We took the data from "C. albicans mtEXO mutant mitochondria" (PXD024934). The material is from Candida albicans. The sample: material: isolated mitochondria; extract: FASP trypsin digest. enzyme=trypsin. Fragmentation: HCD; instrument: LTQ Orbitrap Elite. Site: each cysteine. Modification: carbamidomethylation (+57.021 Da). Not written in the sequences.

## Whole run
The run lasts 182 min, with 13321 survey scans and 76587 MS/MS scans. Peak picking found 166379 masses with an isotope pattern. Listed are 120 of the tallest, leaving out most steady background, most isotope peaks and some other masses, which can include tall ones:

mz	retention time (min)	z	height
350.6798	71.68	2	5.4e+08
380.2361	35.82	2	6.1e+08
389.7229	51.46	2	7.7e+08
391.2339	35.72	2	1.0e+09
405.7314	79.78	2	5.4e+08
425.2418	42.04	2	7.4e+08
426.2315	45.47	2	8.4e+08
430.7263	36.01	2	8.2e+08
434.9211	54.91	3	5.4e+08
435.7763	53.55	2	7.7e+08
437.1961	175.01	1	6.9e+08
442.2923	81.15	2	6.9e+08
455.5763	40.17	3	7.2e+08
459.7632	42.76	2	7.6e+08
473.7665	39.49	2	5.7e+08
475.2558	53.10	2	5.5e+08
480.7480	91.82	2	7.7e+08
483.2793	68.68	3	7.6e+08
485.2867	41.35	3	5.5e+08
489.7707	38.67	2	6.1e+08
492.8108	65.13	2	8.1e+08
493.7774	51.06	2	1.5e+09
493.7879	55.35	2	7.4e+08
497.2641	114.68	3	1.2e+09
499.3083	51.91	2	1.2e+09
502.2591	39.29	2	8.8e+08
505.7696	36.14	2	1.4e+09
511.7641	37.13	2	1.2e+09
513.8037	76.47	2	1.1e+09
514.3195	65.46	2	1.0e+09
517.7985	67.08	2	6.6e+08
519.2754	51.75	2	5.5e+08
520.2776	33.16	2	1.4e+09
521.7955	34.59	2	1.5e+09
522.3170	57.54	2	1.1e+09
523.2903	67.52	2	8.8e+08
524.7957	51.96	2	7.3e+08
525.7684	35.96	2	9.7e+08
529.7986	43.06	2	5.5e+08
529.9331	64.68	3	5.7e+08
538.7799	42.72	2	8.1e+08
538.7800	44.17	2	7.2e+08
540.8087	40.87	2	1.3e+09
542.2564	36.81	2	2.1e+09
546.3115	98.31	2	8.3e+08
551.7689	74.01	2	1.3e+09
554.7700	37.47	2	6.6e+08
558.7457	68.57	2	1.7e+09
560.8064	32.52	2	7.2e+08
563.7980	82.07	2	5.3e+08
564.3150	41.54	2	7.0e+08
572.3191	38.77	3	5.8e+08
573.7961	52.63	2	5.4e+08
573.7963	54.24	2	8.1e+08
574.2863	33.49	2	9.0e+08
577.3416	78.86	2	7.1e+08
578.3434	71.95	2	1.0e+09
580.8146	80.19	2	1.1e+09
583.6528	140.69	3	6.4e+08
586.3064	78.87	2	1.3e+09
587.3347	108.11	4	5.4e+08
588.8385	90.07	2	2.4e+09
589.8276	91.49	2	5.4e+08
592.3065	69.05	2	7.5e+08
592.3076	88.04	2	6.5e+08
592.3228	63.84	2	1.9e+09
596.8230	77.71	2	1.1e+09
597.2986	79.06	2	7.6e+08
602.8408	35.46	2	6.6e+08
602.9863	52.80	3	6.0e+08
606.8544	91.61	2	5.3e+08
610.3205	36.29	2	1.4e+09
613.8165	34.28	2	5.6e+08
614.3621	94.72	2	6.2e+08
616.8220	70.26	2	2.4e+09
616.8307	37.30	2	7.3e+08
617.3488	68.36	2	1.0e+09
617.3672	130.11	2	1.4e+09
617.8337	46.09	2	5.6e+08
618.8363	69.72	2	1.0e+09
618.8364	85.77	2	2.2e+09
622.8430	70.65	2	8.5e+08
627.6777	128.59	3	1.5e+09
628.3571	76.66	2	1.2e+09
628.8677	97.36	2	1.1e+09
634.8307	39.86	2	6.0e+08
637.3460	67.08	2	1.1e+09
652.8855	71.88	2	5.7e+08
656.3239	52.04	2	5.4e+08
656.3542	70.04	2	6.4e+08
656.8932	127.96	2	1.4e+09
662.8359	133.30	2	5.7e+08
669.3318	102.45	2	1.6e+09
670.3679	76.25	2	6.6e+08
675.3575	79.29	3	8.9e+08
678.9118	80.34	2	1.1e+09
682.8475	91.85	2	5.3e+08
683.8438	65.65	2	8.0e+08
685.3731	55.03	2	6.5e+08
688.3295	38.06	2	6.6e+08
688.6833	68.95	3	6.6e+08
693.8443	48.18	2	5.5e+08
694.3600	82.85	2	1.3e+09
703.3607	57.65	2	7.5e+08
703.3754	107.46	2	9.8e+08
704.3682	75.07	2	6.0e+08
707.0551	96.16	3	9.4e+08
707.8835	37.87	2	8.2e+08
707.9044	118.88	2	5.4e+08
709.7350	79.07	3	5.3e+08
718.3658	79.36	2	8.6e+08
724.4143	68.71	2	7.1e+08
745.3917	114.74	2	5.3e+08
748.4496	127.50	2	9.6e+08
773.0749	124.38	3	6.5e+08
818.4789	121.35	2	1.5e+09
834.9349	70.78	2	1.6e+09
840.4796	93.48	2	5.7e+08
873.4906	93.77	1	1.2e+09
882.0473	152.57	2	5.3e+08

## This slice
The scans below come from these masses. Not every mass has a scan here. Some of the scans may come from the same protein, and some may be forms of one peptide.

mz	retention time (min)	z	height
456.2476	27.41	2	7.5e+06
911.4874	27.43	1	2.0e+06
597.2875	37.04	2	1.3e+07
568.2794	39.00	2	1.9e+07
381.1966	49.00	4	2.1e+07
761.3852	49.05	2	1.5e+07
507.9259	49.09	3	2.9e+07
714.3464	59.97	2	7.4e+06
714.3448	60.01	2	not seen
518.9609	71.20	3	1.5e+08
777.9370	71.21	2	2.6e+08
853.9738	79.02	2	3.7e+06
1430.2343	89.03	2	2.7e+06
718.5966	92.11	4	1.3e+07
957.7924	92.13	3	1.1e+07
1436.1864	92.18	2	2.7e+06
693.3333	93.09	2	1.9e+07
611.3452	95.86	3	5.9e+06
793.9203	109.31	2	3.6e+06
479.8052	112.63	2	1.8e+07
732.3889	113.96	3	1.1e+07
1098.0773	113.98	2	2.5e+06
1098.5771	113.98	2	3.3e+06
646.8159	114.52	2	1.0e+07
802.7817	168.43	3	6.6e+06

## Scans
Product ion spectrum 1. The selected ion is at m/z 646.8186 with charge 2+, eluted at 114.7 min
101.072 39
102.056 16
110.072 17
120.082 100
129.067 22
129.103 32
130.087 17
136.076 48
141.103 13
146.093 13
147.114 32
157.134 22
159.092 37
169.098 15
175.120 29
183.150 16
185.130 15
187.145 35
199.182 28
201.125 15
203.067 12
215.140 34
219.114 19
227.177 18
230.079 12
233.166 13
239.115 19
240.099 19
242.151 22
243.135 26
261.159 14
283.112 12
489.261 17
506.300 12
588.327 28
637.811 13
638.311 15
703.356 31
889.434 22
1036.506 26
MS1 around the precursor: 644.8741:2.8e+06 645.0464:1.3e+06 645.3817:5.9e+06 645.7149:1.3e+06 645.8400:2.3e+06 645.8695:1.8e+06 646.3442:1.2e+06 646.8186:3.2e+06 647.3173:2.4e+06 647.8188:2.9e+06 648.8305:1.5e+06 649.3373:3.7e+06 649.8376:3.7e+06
What it could be:
- QQFWDVWQR (confident, 99%)
Labelled peaks:
mz,ion
120.082,imm(F)
101.072,a1
159.092,imm(W)
703.356,y5
175.120,y1
588.327,y4
1036.506,y7
889.434,y6
240.099,b2-NH3
239.115,b2-H2O
489.261,y3
638.311,precursor-H2O(2+) isotope
637.811,precursor-H2O(2+)

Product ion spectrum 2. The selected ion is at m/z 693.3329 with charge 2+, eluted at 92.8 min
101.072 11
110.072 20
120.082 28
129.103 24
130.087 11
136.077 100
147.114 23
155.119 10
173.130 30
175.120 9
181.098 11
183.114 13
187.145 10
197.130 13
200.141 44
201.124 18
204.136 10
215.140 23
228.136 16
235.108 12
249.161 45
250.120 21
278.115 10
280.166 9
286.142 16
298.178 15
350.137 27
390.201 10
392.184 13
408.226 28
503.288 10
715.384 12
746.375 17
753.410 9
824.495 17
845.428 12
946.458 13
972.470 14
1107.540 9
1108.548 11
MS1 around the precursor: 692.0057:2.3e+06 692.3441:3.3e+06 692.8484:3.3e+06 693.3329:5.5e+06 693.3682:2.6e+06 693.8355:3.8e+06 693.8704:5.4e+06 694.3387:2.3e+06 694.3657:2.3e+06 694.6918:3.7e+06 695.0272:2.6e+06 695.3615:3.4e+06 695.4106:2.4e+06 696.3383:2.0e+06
What it could be:
- NLNSFEQCFVK (tentative, 40%)
Labelled peaks:
mz,ion
200.141,a2
120.082,imm(F)
129.103,y1-H2O
147.114,y1
228.136,b2
130.087,y1-NH3
101.072,imm(Q)

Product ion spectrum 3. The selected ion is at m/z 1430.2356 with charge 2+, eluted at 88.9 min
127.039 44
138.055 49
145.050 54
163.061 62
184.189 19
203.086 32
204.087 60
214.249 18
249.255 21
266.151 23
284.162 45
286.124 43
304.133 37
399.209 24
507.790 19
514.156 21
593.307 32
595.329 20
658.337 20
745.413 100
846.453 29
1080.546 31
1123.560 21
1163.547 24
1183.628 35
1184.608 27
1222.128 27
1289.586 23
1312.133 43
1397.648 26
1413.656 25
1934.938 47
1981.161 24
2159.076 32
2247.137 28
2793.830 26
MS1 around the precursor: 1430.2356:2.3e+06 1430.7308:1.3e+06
What it could be:
- MATLPVSPQPSSLAQNSTTTTPATTVEK isolated at M+1 (tentative, 50%)
- MATLPVSPQPSSLAQN[Deamidated]STTTTPATTVEK (doubtful, 5%)
The extra dalton could be deamidation or an isotope peak.
Labelled peaks (top candidate):
mz,ion
745.413,y7
284.162,internal-PVS
286.124,b3-H2O
304.133,b3
2159.076,y21
203.086,b2
846.453,y8
399.209,b4-H2O
266.151,internal-PVS-H2O
1123.560,y22(2+)
595.329,b6-H2O

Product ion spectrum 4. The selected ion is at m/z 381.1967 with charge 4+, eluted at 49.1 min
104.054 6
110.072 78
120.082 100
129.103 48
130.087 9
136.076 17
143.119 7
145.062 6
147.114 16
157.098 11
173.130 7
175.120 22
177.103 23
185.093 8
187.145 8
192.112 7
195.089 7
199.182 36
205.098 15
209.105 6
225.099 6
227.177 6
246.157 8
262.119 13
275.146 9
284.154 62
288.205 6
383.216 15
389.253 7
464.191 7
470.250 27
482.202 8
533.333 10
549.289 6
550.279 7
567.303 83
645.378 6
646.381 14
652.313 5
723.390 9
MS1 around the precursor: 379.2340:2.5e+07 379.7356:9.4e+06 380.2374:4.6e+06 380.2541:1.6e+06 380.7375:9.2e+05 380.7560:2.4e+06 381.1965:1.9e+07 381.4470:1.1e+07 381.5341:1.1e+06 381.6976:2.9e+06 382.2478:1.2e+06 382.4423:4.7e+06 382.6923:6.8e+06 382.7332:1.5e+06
What it could be:
- DGAHTIGFGVPSHAR (confident, 99%)
Labelled peaks:
mz,ion
120.082,imm(F)
567.303,y5
110.072,imm(H)
284.154,y5(2+)
129.103,internal-GV-CO
470.250,y4
177.103,internal-GF-CO
175.120,y1
383.216,y3
205.098,internal-GF
262.119,internal-GFG
157.098,internal-GV
723.390,y7
185.093,internal-PS
246.157,y2
482.202,b5
192.112,y3(2+)
464.191,b5-H2O
550.279,y5-NH3
209.105,internal-AH
145.062,a2
549.289,y5-H2O
225.099,internal-SH
652.313,b7

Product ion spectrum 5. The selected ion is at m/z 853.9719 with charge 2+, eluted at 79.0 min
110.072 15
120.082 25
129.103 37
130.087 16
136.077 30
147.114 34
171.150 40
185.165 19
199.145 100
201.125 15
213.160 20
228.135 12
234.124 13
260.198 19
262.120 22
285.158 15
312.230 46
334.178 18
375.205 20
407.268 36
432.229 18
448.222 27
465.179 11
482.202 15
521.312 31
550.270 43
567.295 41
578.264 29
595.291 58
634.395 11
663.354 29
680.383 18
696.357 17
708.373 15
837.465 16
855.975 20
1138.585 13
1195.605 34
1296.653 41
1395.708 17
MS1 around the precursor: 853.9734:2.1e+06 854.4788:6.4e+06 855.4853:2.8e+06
What it could be:
- VVIVTGGNTGLGYETVK (fairly confident, 90%)
Labelled peaks:
mz,ion
199.145,b2
312.230,b3
1296.653,y13
171.150,a2
129.103,y1-H2O
147.114,y1
1195.605,y12
136.077,imm(Y)
334.178,internal-LGY
1395.708,y14
696.357,y6
130.087,y1-NH3
1138.585,y11
228.135,internal-GLG

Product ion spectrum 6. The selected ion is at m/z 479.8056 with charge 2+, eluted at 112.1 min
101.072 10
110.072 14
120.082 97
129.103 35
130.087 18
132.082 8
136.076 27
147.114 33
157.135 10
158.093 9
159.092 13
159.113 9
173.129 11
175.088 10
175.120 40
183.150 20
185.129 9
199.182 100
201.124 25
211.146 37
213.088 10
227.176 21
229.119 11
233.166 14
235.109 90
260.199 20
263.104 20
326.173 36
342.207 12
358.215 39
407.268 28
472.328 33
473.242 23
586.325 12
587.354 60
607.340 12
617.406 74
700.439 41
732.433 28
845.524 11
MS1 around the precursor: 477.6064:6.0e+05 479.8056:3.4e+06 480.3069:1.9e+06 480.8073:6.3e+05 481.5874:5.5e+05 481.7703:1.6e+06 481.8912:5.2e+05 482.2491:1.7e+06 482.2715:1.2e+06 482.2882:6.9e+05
What it could be:
- LLDPLFIK (confident, 99%)
Labelled peaks:
mz,ion
199.182,a2
120.082,imm(F)
617.406,y5
358.215,internal-PLF
326.173,internal-LDP
129.103,y1-H2O
147.114,y1
732.433,y6
407.268,y3
473.242,internal-DPLF
227.176,b2
260.199,y2
130.087,y1-NH3
342.207,b3
845.524,y7

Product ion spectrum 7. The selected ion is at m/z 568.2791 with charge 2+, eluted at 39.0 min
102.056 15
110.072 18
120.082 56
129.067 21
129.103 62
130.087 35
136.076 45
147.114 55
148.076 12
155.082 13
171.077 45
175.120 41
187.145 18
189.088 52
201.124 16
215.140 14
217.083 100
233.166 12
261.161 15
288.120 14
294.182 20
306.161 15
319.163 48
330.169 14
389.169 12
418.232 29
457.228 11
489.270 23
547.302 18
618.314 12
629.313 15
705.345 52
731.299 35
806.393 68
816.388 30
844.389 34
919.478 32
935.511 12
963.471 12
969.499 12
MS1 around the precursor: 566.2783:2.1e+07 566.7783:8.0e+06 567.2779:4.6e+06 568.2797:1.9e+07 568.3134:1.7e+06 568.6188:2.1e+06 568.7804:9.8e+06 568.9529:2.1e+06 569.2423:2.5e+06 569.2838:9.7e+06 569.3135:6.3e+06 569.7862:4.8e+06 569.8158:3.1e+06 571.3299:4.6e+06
What it could be:
- TDLTSEAVGDK (confident, 99%)
Labelled peaks:
mz,ion
217.083,b2
806.393,y8
129.103,y1-H2O
147.114,y1
189.088,a2
705.345,y7
319.163,y3
130.087,y1-NH3
919.478,y9
418.232,y4
489.270,y5
187.145,internal-LT-CO
102.056,imm(E)
330.169,b3
215.140,internal-LT
288.120,internal-SEA
389.169,internal-TSEA
618.314,y6

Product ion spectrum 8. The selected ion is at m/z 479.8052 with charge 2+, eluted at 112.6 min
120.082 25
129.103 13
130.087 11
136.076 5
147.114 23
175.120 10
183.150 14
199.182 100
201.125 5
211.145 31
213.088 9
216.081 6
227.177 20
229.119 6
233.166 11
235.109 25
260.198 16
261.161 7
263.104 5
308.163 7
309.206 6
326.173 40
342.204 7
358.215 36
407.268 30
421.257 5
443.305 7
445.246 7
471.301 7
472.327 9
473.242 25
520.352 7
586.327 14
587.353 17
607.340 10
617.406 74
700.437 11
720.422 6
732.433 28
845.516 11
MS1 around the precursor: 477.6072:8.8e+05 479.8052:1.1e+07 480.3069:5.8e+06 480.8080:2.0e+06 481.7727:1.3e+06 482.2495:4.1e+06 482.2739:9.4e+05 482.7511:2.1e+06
Same precursor as scan 6. Recurring here: scan 6's b2, b3, y1, y2, y3, y5, y6 and y7.
What it could be:
- LLDPLFIK (confident, 99%)
Labelled peaks:
mz,ion
199.182,a2
617.406,y5
326.173,internal-LDP
358.215,internal-PLF
211.145,internal-PL
407.268,y3
732.433,y6
120.082,imm(F)
473.242,internal-DPLF
147.114,y1
227.177,b2
260.198,y2
183.150,internal-PL-CO
129.103,y1-H2O
845.516,y7
233.166,internal-LF-CO
130.087,y1-NH3
213.088,internal-DP
261.161,internal-LF
471.301,internal-PLFI
520.352,y4
342.204,b3
229.119,internal-LD
309.206,y5(2+)
201.125,internal-LD-CO

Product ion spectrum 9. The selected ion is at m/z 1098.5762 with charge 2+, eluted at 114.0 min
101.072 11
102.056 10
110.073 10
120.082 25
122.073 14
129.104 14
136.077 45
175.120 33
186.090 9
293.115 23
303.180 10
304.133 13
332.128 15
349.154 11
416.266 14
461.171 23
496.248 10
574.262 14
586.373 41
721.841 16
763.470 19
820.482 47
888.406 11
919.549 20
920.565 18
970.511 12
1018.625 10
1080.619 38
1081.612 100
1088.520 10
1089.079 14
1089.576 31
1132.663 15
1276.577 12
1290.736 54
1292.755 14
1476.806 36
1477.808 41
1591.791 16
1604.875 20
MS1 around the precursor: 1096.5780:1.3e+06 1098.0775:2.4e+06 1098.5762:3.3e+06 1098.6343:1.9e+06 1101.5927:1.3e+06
What it could be:
- QGYELQWGTNVVGPHLLQR isolated at M+1 (confident, 99%)
Labelled peaks:
mz,ion
1290.736,y12
820.482,y7
136.077,imm(Y)
1477.808,y13 isotope
1476.806,y13
175.120,y1
1089.576,precursor-NH3(2+)
293.115,internal-YE
461.171,b4-NH3
919.549,y8
1604.875,y14
763.470,y6
1132.663,y10
332.128,b3-NH3
416.266,y3
1089.079,precursor-H2O(2+)
574.262,b5-NH3
349.154,b3
101.072,a1
888.406,b7-NH3
1018.625,y9
303.180,y2
102.056,imm(E)
110.073,imm(H)
186.090,b2

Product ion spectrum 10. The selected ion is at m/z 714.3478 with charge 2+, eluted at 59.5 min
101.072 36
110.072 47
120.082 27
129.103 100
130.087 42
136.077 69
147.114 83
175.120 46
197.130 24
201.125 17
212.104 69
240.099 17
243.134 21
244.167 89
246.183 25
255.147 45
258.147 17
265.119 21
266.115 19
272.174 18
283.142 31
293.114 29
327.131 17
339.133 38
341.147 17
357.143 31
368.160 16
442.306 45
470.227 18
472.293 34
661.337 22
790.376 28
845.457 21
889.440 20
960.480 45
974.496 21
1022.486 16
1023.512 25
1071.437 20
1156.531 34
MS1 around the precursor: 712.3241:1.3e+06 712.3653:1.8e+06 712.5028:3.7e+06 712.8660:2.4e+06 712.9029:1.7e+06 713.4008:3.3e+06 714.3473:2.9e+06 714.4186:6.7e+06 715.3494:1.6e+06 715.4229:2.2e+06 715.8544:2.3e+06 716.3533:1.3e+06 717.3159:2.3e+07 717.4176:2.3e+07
What it could be:
- YELANTNENLPK plus a sodium ion in place of a proton (+21.982 Da), site not determined (tentative, 40%)
Labelled peaks:
mz,ion
129.103,y1-H2O
244.167,y2
147.114,y1
136.077,imm(Y)
130.087,y1-NH3
293.114,b2
265.119,a2
1071.437,b9
1022.486,y9

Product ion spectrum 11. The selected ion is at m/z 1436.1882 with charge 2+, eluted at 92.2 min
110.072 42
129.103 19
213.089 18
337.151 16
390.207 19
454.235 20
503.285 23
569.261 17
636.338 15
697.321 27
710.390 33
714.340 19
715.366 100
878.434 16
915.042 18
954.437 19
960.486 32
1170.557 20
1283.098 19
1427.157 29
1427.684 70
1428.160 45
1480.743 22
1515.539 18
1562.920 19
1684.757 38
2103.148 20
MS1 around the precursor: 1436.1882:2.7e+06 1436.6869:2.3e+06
What it could be:
- QMLHGFWASKPTYTESQYPDLQDK isolated at M+1 (tentative, 60%)
Labelled peaks:
mz,ion
715.366,y6
110.072,imm(H)
1684.757,y14
1427.157,precursor-NH3(2+)
697.321,b6-NH3
503.285,y4
454.235,internal-PDLQ
714.340,b6
129.103,y1-H2O
954.437,b8-NH3
213.089,internal-PD
569.261,internal-PDLQD
878.434,y7

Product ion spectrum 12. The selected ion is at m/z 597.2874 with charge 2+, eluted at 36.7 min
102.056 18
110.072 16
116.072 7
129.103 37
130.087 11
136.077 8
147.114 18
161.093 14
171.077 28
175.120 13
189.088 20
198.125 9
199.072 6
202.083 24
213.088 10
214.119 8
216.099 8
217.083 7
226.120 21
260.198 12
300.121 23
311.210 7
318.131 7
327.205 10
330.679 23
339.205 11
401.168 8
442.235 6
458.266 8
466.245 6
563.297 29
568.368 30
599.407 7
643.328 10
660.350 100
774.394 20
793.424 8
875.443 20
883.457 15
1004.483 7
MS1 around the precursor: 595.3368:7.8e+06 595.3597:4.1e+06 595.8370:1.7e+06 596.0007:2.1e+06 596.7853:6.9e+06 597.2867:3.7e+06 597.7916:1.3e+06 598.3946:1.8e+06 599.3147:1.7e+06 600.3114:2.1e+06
What it could be:
- TSETNPPGFSR isolated at M+1 (confident, 99%)
Labelled peaks:
mz,ion
660.350,y6
563.297,y5
171.077,b2-H2O
330.679,y6(2+)
300.121,b3-H2O
189.088,b2
774.394,y7
875.443,y8
102.056,imm(E)
161.093,a2
175.120,y1
643.328,y6-NH3
401.168,b4-H2O
216.099,internal-TN
318.131,b3
1004.483,y9
217.083,internal-SE
199.072,internal-SE-H2O
466.245,y4

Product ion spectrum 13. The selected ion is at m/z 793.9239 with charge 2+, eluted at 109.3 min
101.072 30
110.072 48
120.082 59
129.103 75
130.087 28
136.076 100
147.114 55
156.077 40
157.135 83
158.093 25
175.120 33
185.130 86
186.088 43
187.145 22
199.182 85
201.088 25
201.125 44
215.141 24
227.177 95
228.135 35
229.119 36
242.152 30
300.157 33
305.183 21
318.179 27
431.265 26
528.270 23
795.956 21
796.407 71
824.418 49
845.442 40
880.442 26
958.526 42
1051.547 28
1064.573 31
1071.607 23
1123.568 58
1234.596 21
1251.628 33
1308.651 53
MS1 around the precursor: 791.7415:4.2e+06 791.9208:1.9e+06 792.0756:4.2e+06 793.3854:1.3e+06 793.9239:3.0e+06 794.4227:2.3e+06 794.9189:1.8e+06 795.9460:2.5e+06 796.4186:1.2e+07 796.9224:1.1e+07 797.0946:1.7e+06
What it could be:
- NAGCLIIGDEILNGK (fairly confident, 90%)
Labelled peaks:
mz,ion
129.103,y1-H2O
147.114,y1
186.088,b2
958.526,y9
845.442,y8
130.087,y1-NH3
318.179,y3
431.265,y4
158.093,a2
1071.607,y10

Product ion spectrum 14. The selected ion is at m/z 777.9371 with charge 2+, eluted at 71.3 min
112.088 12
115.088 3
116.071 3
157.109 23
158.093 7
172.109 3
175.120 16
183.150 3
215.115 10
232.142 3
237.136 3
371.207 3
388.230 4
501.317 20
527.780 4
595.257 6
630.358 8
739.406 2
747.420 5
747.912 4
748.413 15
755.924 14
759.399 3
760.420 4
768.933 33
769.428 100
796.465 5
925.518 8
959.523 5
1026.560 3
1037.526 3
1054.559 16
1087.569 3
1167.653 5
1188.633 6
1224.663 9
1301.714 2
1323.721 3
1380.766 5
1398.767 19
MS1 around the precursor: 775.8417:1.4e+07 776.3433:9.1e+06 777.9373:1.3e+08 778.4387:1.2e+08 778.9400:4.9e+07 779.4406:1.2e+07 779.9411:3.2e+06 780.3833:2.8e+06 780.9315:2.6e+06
What it could be:
- RPITQTVEELGVGR (confident, 99%)
Labelled peaks:
mz,ion
769.428,precursor-NH3(2+)
768.933,precursor-H2O(2+)
157.109,y1-H2O
501.317,y5
1398.767,y13
175.120,y1
1054.559,b9
112.088,imm(R-NH3)
215.115,y2-NH3
1224.663,b11
925.518,b8
630.358,y6
158.093,y1-NH3
1188.633,y11
1380.766,b13
796.465,b7
1167.653,b10
959.523,y9
388.230,y4
527.780,b9(2+)
1026.560,a9
232.142,y2
1323.721,b12
371.207,y4-NH3
237.136,b2-NH3
759.399,y7
1037.526,b9-NH3
1087.569,y10
1301.714,y12

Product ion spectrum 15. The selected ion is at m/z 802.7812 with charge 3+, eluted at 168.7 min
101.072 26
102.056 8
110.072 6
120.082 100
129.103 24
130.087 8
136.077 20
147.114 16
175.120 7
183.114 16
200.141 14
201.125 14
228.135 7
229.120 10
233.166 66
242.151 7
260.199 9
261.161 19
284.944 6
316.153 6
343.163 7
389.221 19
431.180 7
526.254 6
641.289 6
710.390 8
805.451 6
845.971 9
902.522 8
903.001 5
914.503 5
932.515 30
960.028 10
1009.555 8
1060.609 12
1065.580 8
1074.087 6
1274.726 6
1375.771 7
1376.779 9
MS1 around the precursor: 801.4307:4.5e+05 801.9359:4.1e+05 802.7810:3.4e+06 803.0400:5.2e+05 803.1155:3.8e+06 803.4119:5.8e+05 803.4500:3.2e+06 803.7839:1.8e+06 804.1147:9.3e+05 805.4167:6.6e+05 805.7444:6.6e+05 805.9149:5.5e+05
What it could be:
- FIQVDLSDLTTIKPAVEEFLK (confident, 99%)
Labelled peaks:
mz,ion
120.082,imm(F)
233.166,a2
932.515,y8
101.072,imm(Q)
129.103,y1-H2O
389.221,b3
261.161,b2
183.114,internal-LS-H2O
147.114,y1
200.141,internal-QV-CO
201.125,internal-LS
1060.609,y9
960.028,y17(2+)
229.120,internal-DL
845.971,y15(2+)
260.199,y2
130.087,y1-NH3
902.522,y16(2+)
1009.555,y18(2+)
102.056,imm(E)
242.151,internal-IQ
431.180,internal-DLSD
343.163,internal-QVD
228.135,internal-QV
1274.726,y11
526.254,internal-PAVEE
316.153,internal-DLS
1074.087,b19(2+)
914.503,y8-H2O

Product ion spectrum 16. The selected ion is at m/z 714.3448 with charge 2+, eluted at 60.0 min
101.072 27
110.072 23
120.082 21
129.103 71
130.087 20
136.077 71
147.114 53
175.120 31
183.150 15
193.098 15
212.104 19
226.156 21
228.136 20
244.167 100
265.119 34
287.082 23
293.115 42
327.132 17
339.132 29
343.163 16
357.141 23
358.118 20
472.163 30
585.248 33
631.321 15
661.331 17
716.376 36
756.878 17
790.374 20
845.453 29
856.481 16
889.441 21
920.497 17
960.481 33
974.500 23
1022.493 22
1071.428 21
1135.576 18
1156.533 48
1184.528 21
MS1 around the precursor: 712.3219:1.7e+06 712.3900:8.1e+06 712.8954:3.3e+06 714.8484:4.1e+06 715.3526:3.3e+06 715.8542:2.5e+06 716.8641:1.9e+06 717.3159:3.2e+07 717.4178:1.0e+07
What it could be:
- YELANTNENLPK plus a sodium ion in place of a proton (+21.982 Da), site not determined (tentative, 40%)
Labelled peaks:
mz,ion
244.167,y2
136.077,imm(Y)
129.103,y1-H2O
147.114,y1
1156.533,a10
293.115,b2
265.119,a2
1022.493,y9
226.156,y2-H2O
1184.528,b10
130.087,y1-NH3
1135.576,y10

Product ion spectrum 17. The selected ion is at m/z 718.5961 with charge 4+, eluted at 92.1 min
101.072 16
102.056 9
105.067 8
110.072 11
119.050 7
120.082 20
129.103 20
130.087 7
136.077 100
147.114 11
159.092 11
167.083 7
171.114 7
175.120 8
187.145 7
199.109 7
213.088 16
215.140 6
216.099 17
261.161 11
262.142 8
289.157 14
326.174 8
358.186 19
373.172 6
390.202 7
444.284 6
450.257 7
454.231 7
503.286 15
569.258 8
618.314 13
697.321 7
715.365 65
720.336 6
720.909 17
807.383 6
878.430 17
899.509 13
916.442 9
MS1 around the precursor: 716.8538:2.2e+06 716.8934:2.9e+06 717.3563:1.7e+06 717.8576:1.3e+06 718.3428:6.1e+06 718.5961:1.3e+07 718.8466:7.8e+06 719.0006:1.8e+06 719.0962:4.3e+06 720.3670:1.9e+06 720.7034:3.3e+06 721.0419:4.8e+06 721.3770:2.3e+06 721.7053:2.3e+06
What it could be:
- QMLHGFWASKPTYTESQYPDLQDK isolated at M+1 (fairly confident, 90%)
Labelled peaks:
mz,ion
136.077,imm(Y)
715.365,y6
120.082,imm(F)
129.103,y1-H2O
358.186,y6(2+)
878.430,y7
216.099,internal-SQ
101.072,a1
213.088,internal-PD
503.286,y4
618.314,y5
110.072,imm(H)
147.114,y1
159.092,imm(W)
102.056,imm(E)
569.258,internal-PDLQD
326.174,internal-PDL
262.142,y2
171.114,internal-PT-CO
697.321,b6-NH3
199.109,internal-PT
454.231,internal-PDLQ
390.202,y3
130.087,y1-NH3
373.172,y3-NH3

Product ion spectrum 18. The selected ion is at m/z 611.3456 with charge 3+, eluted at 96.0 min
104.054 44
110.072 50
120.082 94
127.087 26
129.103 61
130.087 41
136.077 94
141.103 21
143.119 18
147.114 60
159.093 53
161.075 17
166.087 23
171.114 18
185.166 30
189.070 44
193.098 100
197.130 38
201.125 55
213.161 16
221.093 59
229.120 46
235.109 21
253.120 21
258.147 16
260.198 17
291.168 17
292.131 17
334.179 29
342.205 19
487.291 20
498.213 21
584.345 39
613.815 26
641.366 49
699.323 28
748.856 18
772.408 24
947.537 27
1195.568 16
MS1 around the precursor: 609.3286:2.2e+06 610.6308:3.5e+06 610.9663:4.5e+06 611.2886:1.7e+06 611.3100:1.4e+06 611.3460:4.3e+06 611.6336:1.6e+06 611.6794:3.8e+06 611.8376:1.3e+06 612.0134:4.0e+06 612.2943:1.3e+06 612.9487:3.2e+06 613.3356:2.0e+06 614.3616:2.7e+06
What it could be:
- IDIIIHNAGIMGPPVGSK (confident, 99%)
Labelled peaks:
mz,ion
129.103,y1-H2O
147.114,y1
201.125,a2
110.072,imm(H)
641.366,y7
229.120,b2
104.054,imm(M)
130.087,y1-NH3
584.345,y6
947.537,b9
772.408,y8
487.291,y5
342.205,b3
291.168,y3

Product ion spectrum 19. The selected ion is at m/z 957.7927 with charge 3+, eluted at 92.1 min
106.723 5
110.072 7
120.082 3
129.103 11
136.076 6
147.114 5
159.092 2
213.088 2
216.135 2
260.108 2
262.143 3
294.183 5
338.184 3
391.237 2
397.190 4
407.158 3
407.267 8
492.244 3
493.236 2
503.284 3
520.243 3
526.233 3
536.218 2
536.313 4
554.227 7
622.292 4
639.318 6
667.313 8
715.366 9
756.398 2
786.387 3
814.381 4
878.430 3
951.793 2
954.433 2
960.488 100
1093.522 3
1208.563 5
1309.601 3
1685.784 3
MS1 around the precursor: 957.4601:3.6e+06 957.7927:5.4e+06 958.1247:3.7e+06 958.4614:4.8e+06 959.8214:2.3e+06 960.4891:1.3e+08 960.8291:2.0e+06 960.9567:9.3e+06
What it could be:
- QMLHGFWASKPTYTESQYPDLQDK isolated at M+1 (fairly confident, 90%)
Labelled peaks:
mz,ion
129.103,y1-H2O
715.366,y6
110.072,imm(H)
136.076,imm(Y)
147.114,y1
120.082,imm(F)
503.284,y4
878.430,y7
262.143,y2
1093.522,y9
492.244,b4-H2O
954.433,b8-NH3
159.092,imm(W)
260.108,b2

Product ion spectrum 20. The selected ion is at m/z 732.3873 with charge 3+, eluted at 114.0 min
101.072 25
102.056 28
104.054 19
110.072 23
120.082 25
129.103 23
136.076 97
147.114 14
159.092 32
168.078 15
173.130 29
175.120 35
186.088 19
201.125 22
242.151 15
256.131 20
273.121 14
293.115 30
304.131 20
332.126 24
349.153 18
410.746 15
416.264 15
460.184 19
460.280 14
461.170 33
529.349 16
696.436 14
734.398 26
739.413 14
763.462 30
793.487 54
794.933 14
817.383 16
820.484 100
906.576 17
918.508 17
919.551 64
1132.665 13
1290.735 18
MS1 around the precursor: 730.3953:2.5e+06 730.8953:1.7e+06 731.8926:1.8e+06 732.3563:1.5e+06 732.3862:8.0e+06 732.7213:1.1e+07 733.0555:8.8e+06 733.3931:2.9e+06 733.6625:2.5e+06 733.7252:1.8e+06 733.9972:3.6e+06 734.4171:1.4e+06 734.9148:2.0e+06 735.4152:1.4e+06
What it could be:
- QGYELQWGTNVVGPHLLQR (confident, 99%)
Labelled peaks:
mz,ion
820.484,y7
136.076,imm(Y)
919.551,y8
175.120,y1
461.170,b4-NH3
159.092,imm(W)
293.115,internal-YE
763.462,y6
102.056,imm(E)
101.072,a1
332.126,b3-NH3
110.072,imm(H)
186.088,b2
460.184,b4-H2O
349.153,b3
1290.735,y12
529.349,y4
242.151,internal-LQ
410.746,y7(2+)
416.264,y3
168.078,b2-H2O
273.121,internal-GTN
460.280,y8(2+)
1132.665,y10

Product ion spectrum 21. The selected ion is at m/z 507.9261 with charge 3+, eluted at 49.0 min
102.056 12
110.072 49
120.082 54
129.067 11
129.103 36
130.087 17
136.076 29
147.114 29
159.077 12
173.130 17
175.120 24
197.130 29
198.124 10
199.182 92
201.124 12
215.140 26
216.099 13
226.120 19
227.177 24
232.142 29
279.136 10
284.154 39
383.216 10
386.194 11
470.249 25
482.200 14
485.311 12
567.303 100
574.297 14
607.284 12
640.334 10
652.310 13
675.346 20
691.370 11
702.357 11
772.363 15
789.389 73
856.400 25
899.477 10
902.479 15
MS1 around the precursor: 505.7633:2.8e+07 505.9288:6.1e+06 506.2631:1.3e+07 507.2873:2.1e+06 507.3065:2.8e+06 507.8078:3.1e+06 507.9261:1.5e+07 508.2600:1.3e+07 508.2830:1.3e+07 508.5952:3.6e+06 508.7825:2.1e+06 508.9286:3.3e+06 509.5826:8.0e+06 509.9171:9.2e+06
Same neutral mass as scan 4, in a different charge state and at about the same time. The peaks in common include that scan's b5, b7, y1, y3, y4, y5 and y5(2+).
What it could be:
- DGAHTIGFGVPSHAR (confident, 99%)
Labelled peaks:
mz,ion
567.303,y5
120.082,imm(F)
110.072,imm(H)
284.154,y5(2+)
856.400,b9
470.249,y4
175.120,y1
482.200,b5
652.310,b7
216.099,a3
383.216,y3
Likely also present: LLNTNIDGR (2+, m/z 508.28): b2 227.177, y2 232.142, y5 574.297, y6 675.346, y7 789.389, y8 902.479

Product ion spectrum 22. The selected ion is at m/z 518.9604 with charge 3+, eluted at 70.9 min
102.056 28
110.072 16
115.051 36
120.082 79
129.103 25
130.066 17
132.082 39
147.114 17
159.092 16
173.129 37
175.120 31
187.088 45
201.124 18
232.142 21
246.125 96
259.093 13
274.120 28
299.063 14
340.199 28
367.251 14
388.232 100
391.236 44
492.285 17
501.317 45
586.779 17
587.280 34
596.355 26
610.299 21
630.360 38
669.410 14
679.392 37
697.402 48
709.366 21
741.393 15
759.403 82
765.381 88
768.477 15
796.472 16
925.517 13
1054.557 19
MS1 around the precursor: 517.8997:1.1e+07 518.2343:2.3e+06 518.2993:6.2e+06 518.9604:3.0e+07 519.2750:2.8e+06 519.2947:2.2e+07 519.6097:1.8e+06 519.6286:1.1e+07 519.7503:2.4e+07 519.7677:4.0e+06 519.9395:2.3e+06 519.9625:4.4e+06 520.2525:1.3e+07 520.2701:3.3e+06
Same neutral mass as scan 14, in a different charge state and at about the same time. Recurring here: that scan's b8, b9, y1, y2, y4, y5, y6 and y7.
What it could be:
- RPITQTVEELGVGR (confident, 99%)
Labelled peaks:
mz,ion
388.232,y4
759.403,y7
697.402,b6
501.317,y5
630.360,y6
173.129,internal-TV-CO
679.392,b6-H2O
175.120,y1
102.056,imm(E)
340.199,b6-H2O(2+)
596.355,b5
232.142,y2
1054.557,b9
201.124,internal-TV
796.472,b7
741.393,y7-H2O
768.477,a7
669.410,a6
367.251,b3
925.517,b8
259.093,internal-EE

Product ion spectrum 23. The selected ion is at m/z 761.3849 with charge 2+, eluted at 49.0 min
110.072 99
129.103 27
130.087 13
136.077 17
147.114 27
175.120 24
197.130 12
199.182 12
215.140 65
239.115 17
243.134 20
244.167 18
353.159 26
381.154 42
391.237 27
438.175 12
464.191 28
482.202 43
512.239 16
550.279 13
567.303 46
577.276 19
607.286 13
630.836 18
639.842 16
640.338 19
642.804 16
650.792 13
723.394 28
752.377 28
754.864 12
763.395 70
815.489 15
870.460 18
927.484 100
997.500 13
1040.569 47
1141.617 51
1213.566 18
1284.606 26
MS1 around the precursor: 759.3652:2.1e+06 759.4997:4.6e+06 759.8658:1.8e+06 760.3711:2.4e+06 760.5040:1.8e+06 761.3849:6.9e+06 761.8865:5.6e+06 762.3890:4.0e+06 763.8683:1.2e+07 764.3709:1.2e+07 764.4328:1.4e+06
Same neutral mass as scan 21, in a different charge state and at about the same time. Recurring here: scan 21's b5, y1 and y5.
What it could be:
- DGAHTIGFGVPSHAR (confident, 99%)
Labelled peaks:
mz,ion
927.484,y9
110.072,imm(H)
215.140,internal-TI
1141.617,y11
1040.569,y10
567.303,y5
482.202,b5
381.154,b4
752.377,precursor-H2O(2+)
464.191,b5-H2O
723.394,y7
353.159,a4
175.120,y1
640.338,y12(2+) isotope
577.276,b6-H2O
630.836,y12-H2O(2+)
870.460,y8
239.115,internal-HT
639.842,y12(2+)
550.279,y5-NH3
197.130,internal-VP

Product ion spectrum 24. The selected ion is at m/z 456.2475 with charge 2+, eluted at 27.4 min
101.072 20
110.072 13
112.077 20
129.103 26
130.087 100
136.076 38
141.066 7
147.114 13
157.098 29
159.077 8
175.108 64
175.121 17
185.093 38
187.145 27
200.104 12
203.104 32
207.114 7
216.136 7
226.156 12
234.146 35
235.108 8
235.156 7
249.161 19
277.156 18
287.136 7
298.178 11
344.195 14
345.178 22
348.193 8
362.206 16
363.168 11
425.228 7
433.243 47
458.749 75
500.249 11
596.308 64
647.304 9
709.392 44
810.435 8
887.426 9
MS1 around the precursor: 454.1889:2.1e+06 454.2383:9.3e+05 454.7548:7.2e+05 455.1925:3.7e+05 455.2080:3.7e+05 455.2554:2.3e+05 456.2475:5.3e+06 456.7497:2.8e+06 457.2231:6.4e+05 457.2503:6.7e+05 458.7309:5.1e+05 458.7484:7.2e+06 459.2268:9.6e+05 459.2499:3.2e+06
What it could be:
- TTLYAQSK (confident, 99%)
Labelled peaks:
mz,ion
130.087,y1-NH3
175.108,a2
596.308,y5
433.243,y4
709.392,y6
185.093,b2-H2O
136.076,imm(Y)
234.146,y2
203.104,b2
129.103,y1-H2O
345.178,y3-NH3
101.072,imm(Q)
249.161,internal-LY-CO
277.156,internal-LY
362.206,y3
344.195,y3-H2O
147.114,y1
200.104,internal-AQ
298.178,b3-H2O
363.168,internal-YAQ
235.108,internal-YA
348.193,internal-LYA
810.435,y7
207.114,internal-YA-CO
216.136,y2-H2O
287.136,internal-AQS

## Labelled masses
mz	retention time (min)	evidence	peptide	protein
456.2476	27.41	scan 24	TTLYAQSK	Uncharacterized protein (Q5AEE8)
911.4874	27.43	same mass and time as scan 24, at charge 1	TTLYAQSK	Uncharacterized protein (Q5AEE8)
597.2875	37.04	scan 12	TSETNPPGFSR isolated at M+1	Uncharacterized protein (Q5AEE8)
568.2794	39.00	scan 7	TDLTSEAVGDK	Uncharacterized protein (Q5AEE8)
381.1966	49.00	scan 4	DGAHTIGFGVPSHAR	Uncharacterized protein (Q5AEE8)
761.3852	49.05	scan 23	DGAHTIGFGVPSHAR	Uncharacterized protein (Q5AEE8)
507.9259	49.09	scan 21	DGAHTIGFGVPSHAR	Uncharacterized protein (Q5AEE8)
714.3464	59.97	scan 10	YELANTNENLPK plus a sodium ion in place of a proton (+21.982 Da), site not determined (only a guess)	Uncharacterized protein (A0A1D8PCU5), if the peptide is right
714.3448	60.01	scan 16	YELANTNENLPK and a sodium ion in place of a proton (+21.982 Da), position not fixed by the fragments (only a guess)	Uncharacterized protein (A0A1D8PCU5), if the peptide is right
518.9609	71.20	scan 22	RPITQTVEELGVGR	Uncharacterized protein (A0A1D8PCU5)
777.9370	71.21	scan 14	RPITQTVEELGVGR	Uncharacterized protein (A0A1D8PCU5)
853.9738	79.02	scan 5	VVIVTGGNTGLGYETVK	Uncharacterized protein (Q5AEE8)
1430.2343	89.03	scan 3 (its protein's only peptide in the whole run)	MATLPVSPQPSSLAQNSTTTTPATTVEK isolated at M+1 (uncertain)	MoaB/Mog domain-containing protein (Q5A8J1), if the peptide is right (rests on one peptide)
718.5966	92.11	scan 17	QMLHGFWASKPTYTESQYPDLQDK isolated at M+1	Uncharacterized protein (Q5AEE8)
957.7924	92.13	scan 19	QMLHGFWASKPTYTESQYPDLQDK isolated at M+1	Uncharacterized protein (Q5AEE8)
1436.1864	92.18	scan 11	QMLHGFWASKPTYTESQYPDLQDK isolated at M+1 (uncertain)	Uncharacterized protein (Q5AEE8), if the peptide is right
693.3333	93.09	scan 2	NLNSFEQCFVK (only a guess)	Uncharacterized protein (Q5AEE8), if the peptide is right
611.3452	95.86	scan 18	IDIIIHNAGIMGPPVGSK	Uncharacterized protein (Q5AEE8)
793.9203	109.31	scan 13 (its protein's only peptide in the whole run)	NAGCLIIGDEILNGK	MoaB/Mog domain-containing protein (Q5A8J1) (rests on one peptide)
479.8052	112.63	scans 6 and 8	LLDPLFIK	Uncharacterized protein (Q5AEE8)
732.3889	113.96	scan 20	QGYELQWGTNVVGPHLLQR	Uncharacterized protein (Q5AEE8)
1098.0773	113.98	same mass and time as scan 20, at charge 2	QGYELQWGTNVVGPHLLQR	Uncharacterized protein (Q5AEE8)
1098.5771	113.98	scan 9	QGYELQWGTNVVGPHLLQR isolated at M+1	Uncharacterized protein (Q5AEE8)
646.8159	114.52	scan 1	QQFWDVWQR	Uncharacterized protein (A0A1D8PCU5)
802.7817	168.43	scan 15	FIQVDLSDLTTIKPAVEEFLK	Uncharacterized protein (Q5AEE8)

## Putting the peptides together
- Scans 1, 14 and 22: 2 peptides of Uncharacterized protein (CAALFM_C102650WA, A0A1D8PCU5). These scans cover residues 173-195 of its 200 residues. Scans 10 and 16 may belong here too.
- Scans 4, 5, 6, 7, 8, 9, 12, 15, 17, 18, 19, 20, 21, 23 and 24: 10 peptides of Uncharacterized protein (CAALFM_C303210WA, Q5AEE8). These scans cover residues 16-56, 100-120, 125-142, 145-182, 218-225 and 295-320 of its 333 residues. Scans 2 and 11 may belong here too.